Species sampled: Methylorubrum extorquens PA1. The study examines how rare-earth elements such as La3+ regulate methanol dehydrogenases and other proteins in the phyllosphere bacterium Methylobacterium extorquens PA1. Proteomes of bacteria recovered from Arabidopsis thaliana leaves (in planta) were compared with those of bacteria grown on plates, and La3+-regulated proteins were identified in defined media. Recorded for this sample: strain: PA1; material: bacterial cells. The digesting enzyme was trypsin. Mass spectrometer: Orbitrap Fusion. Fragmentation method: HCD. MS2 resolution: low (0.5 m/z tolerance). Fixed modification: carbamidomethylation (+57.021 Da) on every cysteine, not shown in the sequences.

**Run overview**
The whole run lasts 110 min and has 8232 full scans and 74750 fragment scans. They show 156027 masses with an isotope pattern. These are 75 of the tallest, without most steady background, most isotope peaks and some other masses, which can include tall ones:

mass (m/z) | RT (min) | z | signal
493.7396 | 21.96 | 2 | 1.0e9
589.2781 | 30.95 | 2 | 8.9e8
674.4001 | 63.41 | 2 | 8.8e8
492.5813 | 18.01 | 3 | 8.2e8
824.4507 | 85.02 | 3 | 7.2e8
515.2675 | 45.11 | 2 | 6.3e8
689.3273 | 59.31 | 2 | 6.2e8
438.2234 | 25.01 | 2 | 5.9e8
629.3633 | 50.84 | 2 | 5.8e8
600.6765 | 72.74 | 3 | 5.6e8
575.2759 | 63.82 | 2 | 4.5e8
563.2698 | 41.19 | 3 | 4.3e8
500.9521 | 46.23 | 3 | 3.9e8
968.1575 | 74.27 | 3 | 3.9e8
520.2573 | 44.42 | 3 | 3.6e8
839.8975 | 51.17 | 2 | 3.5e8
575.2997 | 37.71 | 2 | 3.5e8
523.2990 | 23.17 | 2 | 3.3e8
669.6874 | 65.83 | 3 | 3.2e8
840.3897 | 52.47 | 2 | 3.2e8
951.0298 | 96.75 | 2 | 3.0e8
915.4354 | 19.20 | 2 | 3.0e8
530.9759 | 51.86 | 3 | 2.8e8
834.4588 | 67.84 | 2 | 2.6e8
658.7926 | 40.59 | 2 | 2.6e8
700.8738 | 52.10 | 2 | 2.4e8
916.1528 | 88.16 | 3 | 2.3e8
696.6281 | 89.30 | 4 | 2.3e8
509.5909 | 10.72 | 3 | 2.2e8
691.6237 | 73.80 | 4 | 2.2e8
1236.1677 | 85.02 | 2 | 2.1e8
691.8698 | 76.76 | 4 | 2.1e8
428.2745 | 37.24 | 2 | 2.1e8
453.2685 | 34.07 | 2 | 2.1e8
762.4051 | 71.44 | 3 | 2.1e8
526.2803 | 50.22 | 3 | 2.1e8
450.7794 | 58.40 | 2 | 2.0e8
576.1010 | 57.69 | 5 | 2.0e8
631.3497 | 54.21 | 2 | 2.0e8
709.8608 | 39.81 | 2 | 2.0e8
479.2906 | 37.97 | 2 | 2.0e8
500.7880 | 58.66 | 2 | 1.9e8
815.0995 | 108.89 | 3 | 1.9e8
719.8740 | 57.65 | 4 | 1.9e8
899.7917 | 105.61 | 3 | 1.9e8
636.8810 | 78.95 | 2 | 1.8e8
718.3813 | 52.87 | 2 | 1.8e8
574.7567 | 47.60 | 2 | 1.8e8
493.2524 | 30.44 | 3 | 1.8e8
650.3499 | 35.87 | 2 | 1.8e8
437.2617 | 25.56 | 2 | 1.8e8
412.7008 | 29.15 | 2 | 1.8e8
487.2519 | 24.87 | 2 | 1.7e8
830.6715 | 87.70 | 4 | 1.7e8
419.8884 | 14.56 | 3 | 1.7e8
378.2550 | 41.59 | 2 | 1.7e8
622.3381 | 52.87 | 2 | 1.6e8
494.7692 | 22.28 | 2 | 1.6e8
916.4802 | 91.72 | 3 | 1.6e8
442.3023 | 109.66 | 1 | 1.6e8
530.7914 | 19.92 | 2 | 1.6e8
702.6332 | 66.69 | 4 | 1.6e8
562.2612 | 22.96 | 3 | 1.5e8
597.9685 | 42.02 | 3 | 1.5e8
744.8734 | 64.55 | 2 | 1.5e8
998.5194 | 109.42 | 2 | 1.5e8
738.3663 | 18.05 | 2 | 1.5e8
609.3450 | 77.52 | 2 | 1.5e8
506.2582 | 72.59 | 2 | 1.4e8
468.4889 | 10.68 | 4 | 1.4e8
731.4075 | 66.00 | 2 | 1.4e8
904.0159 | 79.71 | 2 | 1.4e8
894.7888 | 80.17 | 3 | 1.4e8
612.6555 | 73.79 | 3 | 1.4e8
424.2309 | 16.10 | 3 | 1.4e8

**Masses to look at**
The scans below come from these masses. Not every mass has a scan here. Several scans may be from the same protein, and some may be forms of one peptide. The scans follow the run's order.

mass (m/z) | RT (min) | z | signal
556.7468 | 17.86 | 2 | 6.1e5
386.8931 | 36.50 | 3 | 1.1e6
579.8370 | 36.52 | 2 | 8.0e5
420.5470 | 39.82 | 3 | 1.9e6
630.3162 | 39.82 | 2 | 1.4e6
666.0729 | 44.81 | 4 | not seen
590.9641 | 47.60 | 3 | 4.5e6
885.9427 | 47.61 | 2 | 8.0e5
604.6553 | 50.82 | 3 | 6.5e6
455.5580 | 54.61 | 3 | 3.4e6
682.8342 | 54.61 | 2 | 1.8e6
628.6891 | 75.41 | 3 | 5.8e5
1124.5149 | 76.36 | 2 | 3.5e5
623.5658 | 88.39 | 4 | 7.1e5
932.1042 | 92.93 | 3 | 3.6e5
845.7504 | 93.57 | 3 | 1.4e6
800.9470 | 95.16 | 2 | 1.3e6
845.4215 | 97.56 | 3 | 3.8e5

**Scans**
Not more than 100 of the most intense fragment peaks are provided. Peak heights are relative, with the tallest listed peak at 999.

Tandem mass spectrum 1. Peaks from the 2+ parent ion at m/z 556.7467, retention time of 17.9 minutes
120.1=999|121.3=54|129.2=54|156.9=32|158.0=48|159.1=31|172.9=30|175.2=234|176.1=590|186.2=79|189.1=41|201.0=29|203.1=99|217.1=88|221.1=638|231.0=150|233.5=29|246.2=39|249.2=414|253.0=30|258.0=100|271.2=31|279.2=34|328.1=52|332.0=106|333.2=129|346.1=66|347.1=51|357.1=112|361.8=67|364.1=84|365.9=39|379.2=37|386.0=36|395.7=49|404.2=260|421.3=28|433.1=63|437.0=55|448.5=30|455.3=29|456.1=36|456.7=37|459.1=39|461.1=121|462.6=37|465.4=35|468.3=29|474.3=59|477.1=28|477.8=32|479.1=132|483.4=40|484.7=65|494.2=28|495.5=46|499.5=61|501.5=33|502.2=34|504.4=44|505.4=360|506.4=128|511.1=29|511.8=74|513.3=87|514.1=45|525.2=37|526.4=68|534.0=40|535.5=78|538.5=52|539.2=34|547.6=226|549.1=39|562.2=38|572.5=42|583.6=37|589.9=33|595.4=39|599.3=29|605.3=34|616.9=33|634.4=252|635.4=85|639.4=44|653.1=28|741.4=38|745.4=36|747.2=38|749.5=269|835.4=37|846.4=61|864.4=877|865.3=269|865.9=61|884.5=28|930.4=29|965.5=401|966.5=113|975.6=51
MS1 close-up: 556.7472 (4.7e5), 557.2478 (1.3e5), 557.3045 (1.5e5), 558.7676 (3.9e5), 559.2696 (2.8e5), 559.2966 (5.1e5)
Plausible peptides: {"FTDDETASAR": "99%"}
Protein: Cupin type-2 domain-containing protein (TK0001_5773, A0A2N9AYC3, Methylorubrum extorquens)
Marked peaks: 175.2 is y1+, 221.1 is a2+, 231.0 is b2-H2O+, 246.2 is y2+, 249.2 is b2+, 333.2 is y3+, 346.1 is b3-H2O+, 364.1 is b3+, 404.2 is y4+, 461.1 is b4-H2O+, 479.1 is b4+, 505.4 is y5+, 506.4 is y5+ M+1, 547.6 is precursor-H2O++, 634.4 is y6+, 635.4 is y6+ M+1, 749.5 is y7+, 846.4 is y8-H2O+, 864.4 is y8+, 865.3 is y8+ M+1, 965.5 is y9+, 966.5 is y9+ M+1

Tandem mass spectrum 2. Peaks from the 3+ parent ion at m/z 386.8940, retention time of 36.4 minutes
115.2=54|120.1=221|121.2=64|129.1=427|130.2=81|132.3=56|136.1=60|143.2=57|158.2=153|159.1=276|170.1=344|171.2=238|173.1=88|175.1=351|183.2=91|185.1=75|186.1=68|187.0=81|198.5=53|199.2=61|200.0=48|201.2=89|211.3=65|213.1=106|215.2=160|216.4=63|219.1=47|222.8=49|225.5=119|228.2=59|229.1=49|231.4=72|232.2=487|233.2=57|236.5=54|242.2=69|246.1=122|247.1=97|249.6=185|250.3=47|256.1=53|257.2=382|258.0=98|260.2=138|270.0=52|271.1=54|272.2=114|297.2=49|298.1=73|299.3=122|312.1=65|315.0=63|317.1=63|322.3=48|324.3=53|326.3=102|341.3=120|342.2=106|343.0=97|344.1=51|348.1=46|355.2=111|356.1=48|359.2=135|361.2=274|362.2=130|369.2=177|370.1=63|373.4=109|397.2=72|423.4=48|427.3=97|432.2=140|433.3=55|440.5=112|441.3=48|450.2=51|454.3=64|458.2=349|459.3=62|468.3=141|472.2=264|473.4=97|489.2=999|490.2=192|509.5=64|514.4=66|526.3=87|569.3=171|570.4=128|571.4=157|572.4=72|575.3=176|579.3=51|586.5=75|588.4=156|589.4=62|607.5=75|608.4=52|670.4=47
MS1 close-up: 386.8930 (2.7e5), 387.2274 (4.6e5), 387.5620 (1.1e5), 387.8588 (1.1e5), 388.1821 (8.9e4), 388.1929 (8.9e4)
Plausible peptides: {"MKLVVVGAEGR": "99%"}
Protein: 4-hydroxy-tetrahydrodipicolinate reductase (dapB, A0A1S1P516, Methylorubrum extorquens)
Marked peaks: 175.1 is y1+, 215.2 is y2-NH3+, 232.2 is y2+, 260.2 is b2+, 355.2 is b3-H2O+ or b7-H2O++, 361.2 is y3+, 432.2 is y4+, 433.3 is y4+ M+1, 454.3 is b4-H2O+, 472.2 is b4+ or y5-NH3+, 489.2 is y5+, 490.2 is y5+ M+1, 514.4 is y10++, 571.4 is b5+, 572.4 is b5+ M+1, 588.4 is y6+, 589.4 is y6+ M+1

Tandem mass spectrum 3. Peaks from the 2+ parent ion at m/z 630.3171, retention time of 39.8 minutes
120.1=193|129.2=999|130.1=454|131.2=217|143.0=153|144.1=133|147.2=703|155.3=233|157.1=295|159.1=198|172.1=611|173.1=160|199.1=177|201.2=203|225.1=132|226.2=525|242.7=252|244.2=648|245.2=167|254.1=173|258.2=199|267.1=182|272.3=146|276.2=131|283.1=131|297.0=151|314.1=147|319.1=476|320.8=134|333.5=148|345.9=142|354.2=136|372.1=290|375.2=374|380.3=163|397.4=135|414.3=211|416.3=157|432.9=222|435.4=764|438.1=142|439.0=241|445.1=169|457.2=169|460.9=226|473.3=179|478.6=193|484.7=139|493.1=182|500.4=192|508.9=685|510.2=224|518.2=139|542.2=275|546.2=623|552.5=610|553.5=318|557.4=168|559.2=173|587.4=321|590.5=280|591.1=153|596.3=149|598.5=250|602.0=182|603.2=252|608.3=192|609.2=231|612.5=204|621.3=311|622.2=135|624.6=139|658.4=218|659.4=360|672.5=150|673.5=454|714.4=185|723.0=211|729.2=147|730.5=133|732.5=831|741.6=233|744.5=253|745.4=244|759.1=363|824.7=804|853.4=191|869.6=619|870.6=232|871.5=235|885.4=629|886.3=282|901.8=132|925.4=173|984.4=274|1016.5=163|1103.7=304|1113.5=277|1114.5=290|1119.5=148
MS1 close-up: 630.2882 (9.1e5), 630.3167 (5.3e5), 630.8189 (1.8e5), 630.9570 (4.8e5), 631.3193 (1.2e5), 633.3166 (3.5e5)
Plausible peptides: {"GVSFHEIDVEK": "99%"}
Protein: Glutaredoxin (Mchl_3601, B7KW64, Methylorubrum extorquens)
Marked peaks: 120.1 is Imm-F, 129.2 is a2+, 147.2 is y1+, 157.1 is b2+, 226.2 is b3-H2O+, 244.2 is b3+, 258.2 is y2-H2O+, 276.2 is y2+, 375.2 is y3+, 435.4 is y7++, 473.3 is y4-NH3+, 508.9 is y8++, 510.2 is b5-H2O+, 552.5 is y9++, 602.0 is y10++, 603.2 is y5+, 621.3 is precursor-H2O++, 732.5 is y6+, 869.6 is y7+, 870.6 is y7+ M+1, 885.4 is b8+, 886.3 is b8+ M+1, 984.4 is b9+, 1016.5 is y8+, 1103.7 is y9+, 1113.5 is b10+

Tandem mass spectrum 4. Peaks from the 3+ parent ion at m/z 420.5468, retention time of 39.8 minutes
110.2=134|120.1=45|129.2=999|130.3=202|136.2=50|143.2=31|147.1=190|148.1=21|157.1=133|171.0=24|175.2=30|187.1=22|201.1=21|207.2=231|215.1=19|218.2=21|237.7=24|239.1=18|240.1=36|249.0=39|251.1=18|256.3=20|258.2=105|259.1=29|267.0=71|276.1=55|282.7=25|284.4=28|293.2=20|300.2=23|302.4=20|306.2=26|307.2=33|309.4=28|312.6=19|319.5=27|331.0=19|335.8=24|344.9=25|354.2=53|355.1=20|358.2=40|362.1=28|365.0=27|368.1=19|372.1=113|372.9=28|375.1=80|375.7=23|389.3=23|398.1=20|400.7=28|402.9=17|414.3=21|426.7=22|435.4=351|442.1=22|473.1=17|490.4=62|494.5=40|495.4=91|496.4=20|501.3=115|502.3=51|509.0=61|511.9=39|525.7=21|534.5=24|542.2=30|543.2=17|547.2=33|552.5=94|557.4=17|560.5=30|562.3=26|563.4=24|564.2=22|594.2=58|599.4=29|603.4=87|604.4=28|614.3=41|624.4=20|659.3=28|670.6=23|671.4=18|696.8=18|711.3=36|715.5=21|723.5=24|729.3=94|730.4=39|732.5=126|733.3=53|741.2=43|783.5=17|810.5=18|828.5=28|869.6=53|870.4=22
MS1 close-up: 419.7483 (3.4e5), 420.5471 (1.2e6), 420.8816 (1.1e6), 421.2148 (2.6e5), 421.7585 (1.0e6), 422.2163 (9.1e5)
Same neutral mass as scan 3, at another charge and at about the same time. Recurring here: scan 3's b2+, y1+, y2+, y5+, y6+, y7+, y7++ and y9++.
Plausible peptides: {"GVSFHEIDVEK": "99%"}
Protein: Glutaredoxin (Mchl_3601, B7KW64, Methylorubrum extorquens)
Marked peaks: 110.2 is Imm-H, 120.1 is Imm-F, 129.2 is a2+ or y1-H2O+, 147.1 is y1+, 157.1 is b2+, 258.2 is y2-H2O+, 276.1 is y2+, 435.4 is y7++, 490.4 is y4+, 552.5 is y9++, 603.4 is y5+, 604.4 is y5+ M+1, 732.5 is y6+, 733.3 is y6+ M+1, 869.6 is y7+, 870.4 is y7+ M+1

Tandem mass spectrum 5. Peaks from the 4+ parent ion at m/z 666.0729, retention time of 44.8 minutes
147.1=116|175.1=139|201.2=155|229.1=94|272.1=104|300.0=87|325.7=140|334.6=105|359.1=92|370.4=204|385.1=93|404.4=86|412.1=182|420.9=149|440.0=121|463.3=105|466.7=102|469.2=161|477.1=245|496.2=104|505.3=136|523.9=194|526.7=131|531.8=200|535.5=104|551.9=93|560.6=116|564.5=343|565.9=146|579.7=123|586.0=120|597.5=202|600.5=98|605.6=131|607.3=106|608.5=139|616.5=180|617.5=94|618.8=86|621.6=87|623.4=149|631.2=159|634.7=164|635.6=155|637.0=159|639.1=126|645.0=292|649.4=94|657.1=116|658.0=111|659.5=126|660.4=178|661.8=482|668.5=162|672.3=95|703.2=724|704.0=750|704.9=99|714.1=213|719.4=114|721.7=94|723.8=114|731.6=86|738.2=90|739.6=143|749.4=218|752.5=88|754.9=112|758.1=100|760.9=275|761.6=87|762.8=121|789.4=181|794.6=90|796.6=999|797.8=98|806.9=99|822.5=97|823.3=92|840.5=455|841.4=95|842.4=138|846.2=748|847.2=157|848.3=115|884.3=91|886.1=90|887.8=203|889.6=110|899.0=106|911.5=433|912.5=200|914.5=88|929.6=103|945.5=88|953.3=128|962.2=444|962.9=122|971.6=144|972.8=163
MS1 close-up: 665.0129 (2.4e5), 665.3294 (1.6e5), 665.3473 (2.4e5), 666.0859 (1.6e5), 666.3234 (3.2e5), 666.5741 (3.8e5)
Compared with scan 1, the neutral mass is about 1548.78 Da heavier. Shared peaks include that scan's y1+, y4+, y5+ and y7+.
Plausible peptides: {"RLPETAATMVADHRFTDDETASAR": "99%"}
Protein: Cupin type-2 domain-containing protein (TK0001_5773, A0A2N9AYC3, Methylorubrum extorquens)
Marked peaks: 175.1 is y1+, 404.4 is y4+, 496.2 is b4+, 505.3 is y5+, 564.5 is y15+++, 597.5 is b5+, 661.8 is precursor-H2O++++, 668.5 is b6+, 703.2 is y12++, 739.6 is b7+, 749.4 is y7+, 760.9 is y13++, 796.6 is y14++, 840.5 is b8+, 841.4 is b8+ M+1, 846.2 is y15++, 911.5 is y16++, 962.2 is y17++, 971.6 is b9+

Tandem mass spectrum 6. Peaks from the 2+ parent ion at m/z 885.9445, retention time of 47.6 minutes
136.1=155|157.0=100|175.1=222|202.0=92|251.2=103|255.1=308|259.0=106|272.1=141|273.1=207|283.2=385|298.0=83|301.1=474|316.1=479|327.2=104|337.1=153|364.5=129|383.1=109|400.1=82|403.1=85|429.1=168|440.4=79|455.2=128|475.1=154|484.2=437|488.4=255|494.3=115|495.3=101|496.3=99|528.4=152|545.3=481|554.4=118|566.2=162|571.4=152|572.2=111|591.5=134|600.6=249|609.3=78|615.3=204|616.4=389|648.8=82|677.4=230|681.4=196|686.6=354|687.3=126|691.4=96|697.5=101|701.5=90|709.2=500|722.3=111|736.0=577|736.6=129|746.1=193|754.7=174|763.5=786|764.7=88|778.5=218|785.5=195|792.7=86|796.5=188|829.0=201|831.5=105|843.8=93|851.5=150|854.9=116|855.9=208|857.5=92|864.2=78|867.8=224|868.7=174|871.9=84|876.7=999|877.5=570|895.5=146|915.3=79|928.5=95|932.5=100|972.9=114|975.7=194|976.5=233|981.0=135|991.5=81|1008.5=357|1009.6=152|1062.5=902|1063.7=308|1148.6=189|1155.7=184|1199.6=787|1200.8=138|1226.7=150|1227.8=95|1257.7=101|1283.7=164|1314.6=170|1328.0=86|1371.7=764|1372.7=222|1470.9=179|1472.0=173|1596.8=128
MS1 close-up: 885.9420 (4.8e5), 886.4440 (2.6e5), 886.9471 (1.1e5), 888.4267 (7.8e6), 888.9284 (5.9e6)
Plausible peptides: {"GGSVVGDHSVIFAGPSER": "99%"}
Protein: 4-hydroxy-tetrahydrodipicolinate reductase (dapB, A0A1S1P516, Methylorubrum extorquens)
Marked peaks: 175.1 is y1+, 202.0 is b3+, 273.1 is a4+, 283.2 is b4-H2O+, 301.1 is b4+, 400.1 is b5+, 440.4 is b6-NH3+, 488.4 is y4+, 545.3 is y5+, 554.4 is b7-H2O+, 600.6 is y11++, 616.4 is y6+, 681.4 is a8+, 686.6 is y13++, 691.4 is b8-H2O+, 709.2 is b8+, 736.0 is y14++, 763.5 is y7+, 778.5 is b9-H2O+, 785.5 is y15++, 796.5 is b9+, 829.0 is y16++, 857.5 is y17++, 895.5 is b10+, 975.7 is y9+, 1008.5 is b11+, 1009.6 is b11+ M+1, 1062.5 is y10+, 1155.7 is b12+, 1199.6 is y11+, 1200.8 is y11+ M+1, 1226.7 is b13+, 1227.8 is b13+ M+1, 1283.7 is b14+, 1314.6 is y12+, 1371.7 is y13+, 1372.7 is y13+ M+1, 1470.9 is y14+, 1472.0 is y14+ M+1, 1596.8 is b17+

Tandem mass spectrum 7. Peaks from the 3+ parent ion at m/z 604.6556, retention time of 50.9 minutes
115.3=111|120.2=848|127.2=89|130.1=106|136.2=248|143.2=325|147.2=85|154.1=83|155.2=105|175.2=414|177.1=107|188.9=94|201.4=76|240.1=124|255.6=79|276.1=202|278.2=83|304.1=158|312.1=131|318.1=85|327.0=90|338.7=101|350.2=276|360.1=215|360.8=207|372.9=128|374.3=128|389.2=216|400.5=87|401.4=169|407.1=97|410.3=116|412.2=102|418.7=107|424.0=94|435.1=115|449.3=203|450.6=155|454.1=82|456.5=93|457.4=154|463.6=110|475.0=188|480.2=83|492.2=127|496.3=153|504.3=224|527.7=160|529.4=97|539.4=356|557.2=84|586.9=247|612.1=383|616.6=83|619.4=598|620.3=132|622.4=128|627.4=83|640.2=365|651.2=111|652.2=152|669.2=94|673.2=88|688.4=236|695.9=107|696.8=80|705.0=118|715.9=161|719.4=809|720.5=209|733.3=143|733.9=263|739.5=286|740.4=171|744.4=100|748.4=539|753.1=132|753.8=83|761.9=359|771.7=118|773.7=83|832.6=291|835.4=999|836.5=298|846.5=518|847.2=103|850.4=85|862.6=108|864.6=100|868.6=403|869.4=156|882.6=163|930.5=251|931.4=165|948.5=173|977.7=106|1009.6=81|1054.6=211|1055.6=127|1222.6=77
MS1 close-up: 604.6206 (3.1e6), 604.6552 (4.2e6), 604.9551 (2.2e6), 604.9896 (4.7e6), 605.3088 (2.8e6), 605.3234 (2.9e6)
Plausible peptides: {"IVHVVGTTGLSEDDLTR": "99%"}
Protein: 4-hydroxy-tetrahydrodipicolinate reductase (dapB, A0A1S1P516, Methylorubrum extorquens)
Marked peaks: 175.2 is y1+, 350.2 is b3+, 389.2 is y3+, 449.3 is b4+, 475.0 is y8++, 504.3 is y4+, 619.4 is y5+, 620.3 is y5+ M+1, 688.4 is b7-H2O+, 748.4 is y6+, 835.4 is y7+, 836.5 is y7+ M+1, 846.5 is b9-H2O+, 864.6 is b9+, 948.5 is y8+, 977.7 is b10+

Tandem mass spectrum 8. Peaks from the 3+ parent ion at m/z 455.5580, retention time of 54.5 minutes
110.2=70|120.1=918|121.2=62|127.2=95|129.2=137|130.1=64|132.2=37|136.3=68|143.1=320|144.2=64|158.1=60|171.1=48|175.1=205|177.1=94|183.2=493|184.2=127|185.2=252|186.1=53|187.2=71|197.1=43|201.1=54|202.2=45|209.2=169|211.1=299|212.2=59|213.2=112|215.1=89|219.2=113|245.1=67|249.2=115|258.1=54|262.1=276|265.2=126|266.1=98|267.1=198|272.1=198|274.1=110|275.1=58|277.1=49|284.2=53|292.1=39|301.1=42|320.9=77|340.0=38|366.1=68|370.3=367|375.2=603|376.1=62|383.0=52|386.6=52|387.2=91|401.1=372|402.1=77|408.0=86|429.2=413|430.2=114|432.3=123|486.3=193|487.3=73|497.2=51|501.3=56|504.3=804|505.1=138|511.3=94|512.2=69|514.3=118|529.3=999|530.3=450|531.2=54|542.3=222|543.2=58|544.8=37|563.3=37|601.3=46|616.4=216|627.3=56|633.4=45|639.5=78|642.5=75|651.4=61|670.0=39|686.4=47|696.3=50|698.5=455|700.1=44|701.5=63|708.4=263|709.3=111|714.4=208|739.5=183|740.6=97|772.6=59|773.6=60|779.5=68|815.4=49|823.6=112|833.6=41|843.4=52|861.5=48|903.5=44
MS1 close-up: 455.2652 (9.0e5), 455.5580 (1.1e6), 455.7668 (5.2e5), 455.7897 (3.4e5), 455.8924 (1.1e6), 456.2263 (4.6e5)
Plausible peptides: {"HAGYLDGFELSR": "99%"}
Protein: Transcription termination/antitermination protein NusA (nusA, A0A2N9AQV6, Methylorubrum extorquens)
Marked peaks: 120.1 is Imm-F, 158.1 is y1-NH3+, 175.1 is y1+, 209.2 is b2+, 215.1 is b4++, 245.1 is y2-NH3+, 262.1 is y2+, 272.1 is b5++, 375.2 is y3+, 376.1 is y3+ M+1, 429.2 is b4+, 430.2 is b4+ M+1, 486.3 is y4-H2O+, 487.3 is y4-H2O+ M+1, 504.3 is y4+, 505.1 is y4+ M+1, 514.3 is a5+, 542.3 is b5+, 543.2 is b5+ M+1, 651.4 is y5+, 696.3 is b7-H2O+, 708.4 is y6+, 709.3 is y6+ M+1, 714.4 is b7+, 843.4 is b8-H2O+, 861.5 is b8+

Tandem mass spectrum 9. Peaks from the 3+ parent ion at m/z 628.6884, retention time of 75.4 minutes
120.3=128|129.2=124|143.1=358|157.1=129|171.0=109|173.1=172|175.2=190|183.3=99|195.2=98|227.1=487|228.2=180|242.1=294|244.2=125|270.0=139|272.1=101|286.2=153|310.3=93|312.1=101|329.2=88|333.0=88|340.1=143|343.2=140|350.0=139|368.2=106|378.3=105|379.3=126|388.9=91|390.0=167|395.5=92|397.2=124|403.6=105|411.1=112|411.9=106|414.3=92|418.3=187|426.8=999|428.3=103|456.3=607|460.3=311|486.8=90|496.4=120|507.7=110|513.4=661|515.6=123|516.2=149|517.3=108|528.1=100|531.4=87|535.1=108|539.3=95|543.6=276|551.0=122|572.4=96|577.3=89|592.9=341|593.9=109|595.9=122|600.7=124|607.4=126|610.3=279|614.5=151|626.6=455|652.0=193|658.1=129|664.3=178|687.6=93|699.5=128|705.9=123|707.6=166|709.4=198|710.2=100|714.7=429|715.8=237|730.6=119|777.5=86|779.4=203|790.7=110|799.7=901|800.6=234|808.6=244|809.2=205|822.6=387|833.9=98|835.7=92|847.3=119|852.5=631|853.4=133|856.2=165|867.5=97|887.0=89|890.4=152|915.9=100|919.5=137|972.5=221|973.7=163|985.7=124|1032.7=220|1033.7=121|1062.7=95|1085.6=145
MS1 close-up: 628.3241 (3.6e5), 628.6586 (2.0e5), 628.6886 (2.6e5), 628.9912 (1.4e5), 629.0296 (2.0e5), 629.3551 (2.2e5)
Plausible peptides: {"AGLCHAVLPLPEIGPALR": "99%"}
Protein: Protein-glutamate methylesterase/protein-glutamine glutaminase (cheB, A0AAX3WMK4, Methylorubrum extorquens)
Marked peaks: 129.2 is b2+, 175.2 is y1+, 242.1 is b3+, 426.8 is y8++, 456.3 is y4+, 460.3 is b9++, 513.4 is y5+, 539.3 is b5+, 610.3 is b6+, 626.6 is y6+, 709.4 is b7+, 710.2 is b7+ M+1, 714.7 is b14++, 852.5 is y8+, 853.4 is y8+ M+1, 919.5 is b9+, 1032.7 is b10+, 1033.7 is b10+ M+1, 1062.7 is y10+

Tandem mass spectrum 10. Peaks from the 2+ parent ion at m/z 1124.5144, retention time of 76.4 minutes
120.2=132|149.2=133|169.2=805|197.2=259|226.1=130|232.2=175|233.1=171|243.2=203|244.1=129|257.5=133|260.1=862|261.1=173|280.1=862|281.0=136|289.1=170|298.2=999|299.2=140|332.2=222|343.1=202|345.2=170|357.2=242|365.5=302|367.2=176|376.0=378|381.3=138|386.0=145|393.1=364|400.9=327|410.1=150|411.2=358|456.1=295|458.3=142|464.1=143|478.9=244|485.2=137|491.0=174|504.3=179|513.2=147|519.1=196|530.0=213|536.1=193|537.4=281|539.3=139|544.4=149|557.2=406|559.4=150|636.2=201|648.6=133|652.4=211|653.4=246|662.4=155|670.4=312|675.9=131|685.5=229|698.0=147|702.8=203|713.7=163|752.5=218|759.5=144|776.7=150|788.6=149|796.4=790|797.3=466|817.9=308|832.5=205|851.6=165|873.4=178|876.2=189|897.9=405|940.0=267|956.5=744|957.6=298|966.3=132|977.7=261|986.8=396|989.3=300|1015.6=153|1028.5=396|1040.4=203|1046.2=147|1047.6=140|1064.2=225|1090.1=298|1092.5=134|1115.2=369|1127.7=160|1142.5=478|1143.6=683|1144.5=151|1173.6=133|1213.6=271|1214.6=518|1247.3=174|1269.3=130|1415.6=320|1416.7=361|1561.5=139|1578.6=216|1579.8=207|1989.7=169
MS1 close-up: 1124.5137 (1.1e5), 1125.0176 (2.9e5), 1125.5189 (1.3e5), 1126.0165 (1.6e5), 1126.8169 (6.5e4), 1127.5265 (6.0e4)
Plausible peptides: {"MQPVTIYTTAWCPYCSAAK": "99%"}
Protein: Glutaredoxin (Mchl_3601, B7KW64, Methylorubrum extorquens)
Marked peaks: 232.2 is a2+, 243.2 is b2-NH3+, 260.1 is b2+, 289.1 is y3+, 357.2 is b3+, 376.0 is y4+, 456.1 is b4+, 519.1 is y5-NH3+, 536.1 is y5+, 539.3 is b5-H2O+, 557.2 is b5+, 652.4 is b6-H2O+, 653.4 is b6-NH3+, 670.4 is b6+, 796.4 is y7+, 797.3 is y7+ M+1, 956.5 is y8+, 957.6 is y8+ M+1, 1115.2 is precursor-H2O++, 1142.5 is y9+, 1213.6 is y10+, 1415.6 is y12+, 1578.6 is y13+, 1579.8 is y13+ M+1

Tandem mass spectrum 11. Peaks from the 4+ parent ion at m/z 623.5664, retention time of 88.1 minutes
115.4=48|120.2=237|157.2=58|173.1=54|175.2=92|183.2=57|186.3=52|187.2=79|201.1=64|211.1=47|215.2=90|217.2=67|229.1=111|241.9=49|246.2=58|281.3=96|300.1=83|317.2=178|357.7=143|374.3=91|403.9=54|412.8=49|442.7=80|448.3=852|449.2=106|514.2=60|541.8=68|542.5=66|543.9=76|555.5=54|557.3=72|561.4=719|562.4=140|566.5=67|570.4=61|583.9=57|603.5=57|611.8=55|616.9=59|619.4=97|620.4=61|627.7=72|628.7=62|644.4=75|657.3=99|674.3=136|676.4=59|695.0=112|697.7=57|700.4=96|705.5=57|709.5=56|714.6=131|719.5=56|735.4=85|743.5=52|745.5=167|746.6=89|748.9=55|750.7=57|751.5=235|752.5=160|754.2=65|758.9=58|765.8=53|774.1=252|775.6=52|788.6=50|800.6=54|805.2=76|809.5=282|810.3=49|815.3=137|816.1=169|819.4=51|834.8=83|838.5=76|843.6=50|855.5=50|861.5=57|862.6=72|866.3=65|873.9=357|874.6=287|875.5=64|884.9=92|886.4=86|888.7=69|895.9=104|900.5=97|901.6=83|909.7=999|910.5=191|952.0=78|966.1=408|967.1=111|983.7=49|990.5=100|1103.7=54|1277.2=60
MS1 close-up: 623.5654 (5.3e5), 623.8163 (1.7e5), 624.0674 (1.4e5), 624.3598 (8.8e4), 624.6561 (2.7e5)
Relative to scan 8, the neutral mass is about 1126.58 Da heavier. The peaks in common include that scan's b4++, b8+ and y1+.
Plausible peptides: {"HAGYLDGFELSRAEAEALIMAAR": "99%"}
Protein: Transcription termination/antitermination protein NusA (nusA, A0A2N9AQV6, Methylorubrum extorquens)
Marked peaks: 120.2 is Imm-F, 175.2 is y1+, 215.2 is b4++, 229.1 is y2-NH3+, 246.2 is y2+, 281.3 is y5++, 300.1 is y3-NH3+, 317.2 is y3+, 357.7 is b7++, 448.3 is y4+, 449.2 is y4+ M+1, 561.4 is y5+, 562.4 is y5+ M+1, 619.4 is precursor-H2O++++, 657.3 is b6+, 695.0 is y13++, 700.4 is b13-H2O++, 709.5 is b13++, 745.5 is y7+, 746.6 is y7+ M+1, 751.5 is y14++, 774.1 is b14++, 809.5 is b15++, 816.1 is y15++, 861.5 is b8+, 873.9 is b16++, 900.5 is b17-H2O++, 909.7 is b17++, 966.1 is b18++, 990.5 is b9+, 1103.7 is b10+

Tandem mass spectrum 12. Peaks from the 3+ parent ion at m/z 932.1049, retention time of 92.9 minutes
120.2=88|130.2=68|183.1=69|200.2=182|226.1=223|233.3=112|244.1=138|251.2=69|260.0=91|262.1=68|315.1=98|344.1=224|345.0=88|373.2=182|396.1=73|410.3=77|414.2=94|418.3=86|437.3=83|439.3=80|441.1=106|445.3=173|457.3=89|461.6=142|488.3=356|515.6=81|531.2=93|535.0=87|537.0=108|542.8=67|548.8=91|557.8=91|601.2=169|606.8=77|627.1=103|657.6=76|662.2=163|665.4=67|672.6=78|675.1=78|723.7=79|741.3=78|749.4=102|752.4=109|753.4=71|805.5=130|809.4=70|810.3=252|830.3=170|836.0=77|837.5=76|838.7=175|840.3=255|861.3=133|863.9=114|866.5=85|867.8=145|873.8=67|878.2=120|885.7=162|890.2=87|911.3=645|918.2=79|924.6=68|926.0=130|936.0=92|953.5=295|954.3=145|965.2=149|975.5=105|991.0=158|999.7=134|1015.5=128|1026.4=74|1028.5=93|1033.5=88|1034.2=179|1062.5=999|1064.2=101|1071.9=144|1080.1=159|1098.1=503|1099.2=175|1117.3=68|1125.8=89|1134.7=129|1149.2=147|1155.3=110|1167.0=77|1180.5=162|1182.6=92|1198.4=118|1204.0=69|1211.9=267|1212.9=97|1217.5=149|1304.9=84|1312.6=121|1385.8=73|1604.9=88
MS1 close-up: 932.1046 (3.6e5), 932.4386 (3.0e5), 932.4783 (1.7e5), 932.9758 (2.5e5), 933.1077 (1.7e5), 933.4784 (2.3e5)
Plausible peptides: {"(+43.01)-TVEDLAGCATDDLVGYTEGRGPEAVR": "90%"}
Protein: Transcription termination/antitermination protein NusA (nusA, A0A2N9AQV6, Methylorubrum extorquens)
Marked peaks: 226.1 is b2-H2O+, 244.1 is b2+, 373.2 is b3+, 457.3 is y4-NH3+, 488.3 is b4+, 601.2 is b5+, 672.6 is b6+, 752.4 is y14++ or b14++, 810.3 is y15++, 867.8 is y16++, 918.2 is y17++, 953.5 is y18++ or y9-NH3+, 1033.5 is y19++ or a10+, 1211.9 is y23++

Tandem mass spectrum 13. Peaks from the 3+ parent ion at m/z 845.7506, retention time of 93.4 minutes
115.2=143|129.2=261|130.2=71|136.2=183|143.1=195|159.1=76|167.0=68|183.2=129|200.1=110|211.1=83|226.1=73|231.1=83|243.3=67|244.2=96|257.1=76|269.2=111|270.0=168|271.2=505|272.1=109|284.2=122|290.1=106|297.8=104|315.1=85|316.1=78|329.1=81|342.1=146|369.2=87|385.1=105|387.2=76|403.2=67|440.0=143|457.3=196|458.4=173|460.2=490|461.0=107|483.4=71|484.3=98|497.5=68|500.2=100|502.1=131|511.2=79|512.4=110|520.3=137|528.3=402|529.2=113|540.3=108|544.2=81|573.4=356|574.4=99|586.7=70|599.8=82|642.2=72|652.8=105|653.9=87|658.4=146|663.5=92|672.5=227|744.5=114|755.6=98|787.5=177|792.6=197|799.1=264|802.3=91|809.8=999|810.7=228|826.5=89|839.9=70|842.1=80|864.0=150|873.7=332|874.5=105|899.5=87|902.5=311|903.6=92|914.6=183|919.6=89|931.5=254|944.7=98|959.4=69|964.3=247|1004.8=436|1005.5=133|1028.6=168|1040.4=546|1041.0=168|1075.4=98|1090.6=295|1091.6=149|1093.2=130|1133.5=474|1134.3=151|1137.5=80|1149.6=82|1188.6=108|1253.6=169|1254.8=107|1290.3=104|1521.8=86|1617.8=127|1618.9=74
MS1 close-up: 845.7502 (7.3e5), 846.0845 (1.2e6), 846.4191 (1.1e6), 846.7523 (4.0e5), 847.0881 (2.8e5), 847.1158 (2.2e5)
Plausible peptides: {"AAQWAFDKPPGLYGMDDVLGLRD": "99%"}
Protein: 4-hydroxy-tetrahydrodipicolinate reductase (dapB, A0A1S1P516, Methylorubrum extorquens)
Marked peaks: 115.2 is a2+, 136.2 is Imm-Y, 143.1 is b2+, 159.1 is Imm-W, 243.3 is a3+, 271.2 is b3+, 290.1 is y2+, 403.2 is y3+, 457.3 is b4+, 460.2 is y4+, 461.0 is y4+ M+1, 511.2 is b5-NH3+, 528.3 is b5+, 529.2 is b5+ M+1, 573.4 is y5+, 574.4 is y5+ M+1, 642.2 is b12++, 658.4 is b6-NH3+, 672.5 is y6+, 787.5 is y7+, 809.8 is y15++, 839.9 is precursor-H2O+++, 873.7 is y16++, 902.5 is y8+, 903.6 is y8+ M+1, 1004.8 is y18++, 1040.4 is y19++, 1090.6 is y10+, 1091.6 is y10+ M+1, 1133.5 is y20++, 1253.6 is y11+, 1617.8 is y15+, 1618.9 is y15+ M+1

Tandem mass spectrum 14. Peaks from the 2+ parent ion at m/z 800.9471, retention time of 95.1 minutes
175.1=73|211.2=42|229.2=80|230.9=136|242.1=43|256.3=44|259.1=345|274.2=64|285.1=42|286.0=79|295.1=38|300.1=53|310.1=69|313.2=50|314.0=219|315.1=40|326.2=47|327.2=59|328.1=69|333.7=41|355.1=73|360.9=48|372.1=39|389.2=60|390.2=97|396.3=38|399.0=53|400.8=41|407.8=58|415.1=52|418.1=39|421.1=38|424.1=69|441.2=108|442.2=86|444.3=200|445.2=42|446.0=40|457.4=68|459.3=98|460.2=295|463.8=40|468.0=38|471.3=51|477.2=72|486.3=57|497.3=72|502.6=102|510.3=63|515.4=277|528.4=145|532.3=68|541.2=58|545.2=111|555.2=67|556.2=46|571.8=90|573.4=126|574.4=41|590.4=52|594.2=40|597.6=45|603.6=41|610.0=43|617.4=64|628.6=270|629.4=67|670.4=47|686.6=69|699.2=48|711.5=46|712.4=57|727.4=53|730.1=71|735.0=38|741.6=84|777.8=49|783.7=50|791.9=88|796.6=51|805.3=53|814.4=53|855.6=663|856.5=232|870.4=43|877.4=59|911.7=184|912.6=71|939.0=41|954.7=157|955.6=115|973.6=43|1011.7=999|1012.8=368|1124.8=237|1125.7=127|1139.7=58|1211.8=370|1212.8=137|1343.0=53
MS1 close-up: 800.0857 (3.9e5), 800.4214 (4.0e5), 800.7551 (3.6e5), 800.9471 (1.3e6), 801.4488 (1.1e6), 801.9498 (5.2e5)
Plausible peptides: {"SGNMSLGVNLLAGLVR": "99%"}
Protein: 4-hydroxy-tetrahydrodipicolinate reductase (dapB, A0A1S1P516, Methylorubrum extorquens)
Marked peaks: 175.1 is y1+, 242.1 is b3-NH3+, 256.3 is y2-H2O+, 259.1 is b3+, 274.2 is y2+, 390.2 is b4+, 444.3 is y4+, 445.2 is y4+ M+1, 459.3 is b5-H2O+, 460.2 is b5-NH3+, 477.2 is b5+, 515.4 is y5+, 573.4 is b6-NH3+, 574.4 is b6-NH3+ M+1, 590.4 is b6+, 628.6 is y6+, 741.6 is y7+, 791.9 is precursor-H2O++, 855.6 is y8+, 856.5 is y8+ M+1, 954.7 is y9+, 955.6 is y9+ M+1, 973.6 is b10+, 1011.7 is y10+, 1012.8 is y10+ M+1, 1124.8 is y11+, 1125.7 is y11+ M+1, 1139.7 is b12-H2O+, 1211.8 is y12+, 1212.8 is y12+ M+1

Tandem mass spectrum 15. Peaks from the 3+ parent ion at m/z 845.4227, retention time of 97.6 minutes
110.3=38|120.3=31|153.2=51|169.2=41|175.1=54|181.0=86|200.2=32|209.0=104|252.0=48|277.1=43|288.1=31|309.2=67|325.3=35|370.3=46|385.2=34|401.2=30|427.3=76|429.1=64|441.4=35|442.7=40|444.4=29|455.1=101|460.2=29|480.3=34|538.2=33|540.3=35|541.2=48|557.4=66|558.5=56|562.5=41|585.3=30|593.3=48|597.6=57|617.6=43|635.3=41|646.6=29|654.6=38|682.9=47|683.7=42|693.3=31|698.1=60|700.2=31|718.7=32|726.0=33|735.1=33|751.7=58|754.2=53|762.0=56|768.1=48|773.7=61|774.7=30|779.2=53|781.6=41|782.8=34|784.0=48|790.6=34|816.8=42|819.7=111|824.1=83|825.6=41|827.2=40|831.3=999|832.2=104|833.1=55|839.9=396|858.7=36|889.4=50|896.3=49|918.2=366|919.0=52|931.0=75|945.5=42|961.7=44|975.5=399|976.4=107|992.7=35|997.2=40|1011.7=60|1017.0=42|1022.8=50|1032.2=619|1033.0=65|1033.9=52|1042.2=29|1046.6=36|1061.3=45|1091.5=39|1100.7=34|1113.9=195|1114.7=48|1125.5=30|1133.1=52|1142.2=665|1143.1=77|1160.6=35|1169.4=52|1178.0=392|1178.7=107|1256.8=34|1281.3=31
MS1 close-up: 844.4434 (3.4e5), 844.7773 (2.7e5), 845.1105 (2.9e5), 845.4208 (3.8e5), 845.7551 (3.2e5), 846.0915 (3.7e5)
Relative to scan 11, the neutral mass is about 43.01 Da heavier. The peaks in common include scan 11's y1+. Moved by the same mass, divided by the ion's charge: that scan's b6+ to 700.2, b15++ to 831.3.
Plausible peptides: {"(+43.01)-HAGYLDGFELSRAEAEALIMAAR": "70%"}
Protein: Transcription termination/antitermination protein NusA (nusA, A0A2N9AQV6, Methylorubrum extorquens), if the peptide is right
Marked peaks: 175.1 is y1+, 181.0 is b1+, 252.0 is b2+, 309.2 is b3+, 455.1 is b4-NH3+, 585.3 is b5+, 700.2 is b6+, 831.3 is b15++, 918.2 is y17++, 945.5 is y9+, 975.5 is y18++, 1032.2 is y19++, 1113.9 is y20++, 1142.2 is y21++, 1178.0 is y22++

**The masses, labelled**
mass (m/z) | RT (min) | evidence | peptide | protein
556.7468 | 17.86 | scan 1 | FTDDETASAR | Cupin type-2 domain-containing protein (A0A2N9AYC3)
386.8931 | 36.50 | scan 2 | MKLVVVGAEGR | dapB
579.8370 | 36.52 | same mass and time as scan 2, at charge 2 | MKLVVVGAEGR | dapB
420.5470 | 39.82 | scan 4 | GVSFHEIDVEK | Glutaredoxin (B7KW64)
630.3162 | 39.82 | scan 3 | GVSFHEIDVEK | Glutaredoxin (B7KW64)
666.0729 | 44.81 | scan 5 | RLPETAATMVADHRFTDDETASAR | Cupin type-2 domain-containing protein (A0A2N9AYC3)
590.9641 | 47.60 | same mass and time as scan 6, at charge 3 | GGSVVGDHSVIFAGPSER | dapB
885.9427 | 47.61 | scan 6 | GGSVVGDHSVIFAGPSER | dapB
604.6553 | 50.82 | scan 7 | IVHVVGTTGLSEDDLTR | dapB
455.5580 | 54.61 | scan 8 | HAGYLDGFELSR | nusA
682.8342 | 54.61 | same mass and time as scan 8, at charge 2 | HAGYLDGFELSR | nusA
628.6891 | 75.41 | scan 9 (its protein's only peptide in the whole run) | AGLCHAVLPLPEIGPALR | cheB (rests on one peptide)
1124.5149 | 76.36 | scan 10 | MQPVTIYTTAWCPYCSAAK | Glutaredoxin (B7KW64)
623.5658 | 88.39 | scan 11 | HAGYLDGFELSRAEAEALIMAAR | nusA
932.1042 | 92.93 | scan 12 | (+43.01)-TVEDLAGCATDDLVGYTEGRGPEAVR | nusA
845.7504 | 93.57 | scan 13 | AAQWAFDKPPGLYGMDDVLGLRD | dapB
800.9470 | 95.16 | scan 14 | SGNMSLGVNLLAGLVR | dapB
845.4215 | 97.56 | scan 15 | (+43.01)-HAGYLDGFELSRAEAEALIMAAR (uncertain) | nusA, if the peptide is right

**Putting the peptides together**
- Scans 1 and 5: 2 peptides of Cupin type-2 domain-containing protein (TK0001_5773, A0A2N9AYC3, Methylorubrum extorquens). These scans cover residues 20-43 of its 139 residues.
- Scans 2, 6, 7, 13 and 14: 5 peptides of 4-hydroxy-tetrahydrodipicolinate reductase (dapB, A0A1S1P516, Methylorubrum extorquens). These scans cover residues 1-11, 92-108, 121-136, 208-225 and 245-267 of its 267 residues.
- Scans 3, 4 and 10: 2 peptides of Glutaredoxin (Mchl_3601, B7KW64, Methylorubrum extorquens). These scans cover residues 1-19 and 26-36 of its 85 residues.
- Scans 8, 11 and 12: 3 peptides of Transcription termination/antitermination protein NusA (nusA, A0A2N9AQV6, Methylorubrum extorquens). These scans cover residues 460-508 of its 545 residues. Scan 15 may belong here too.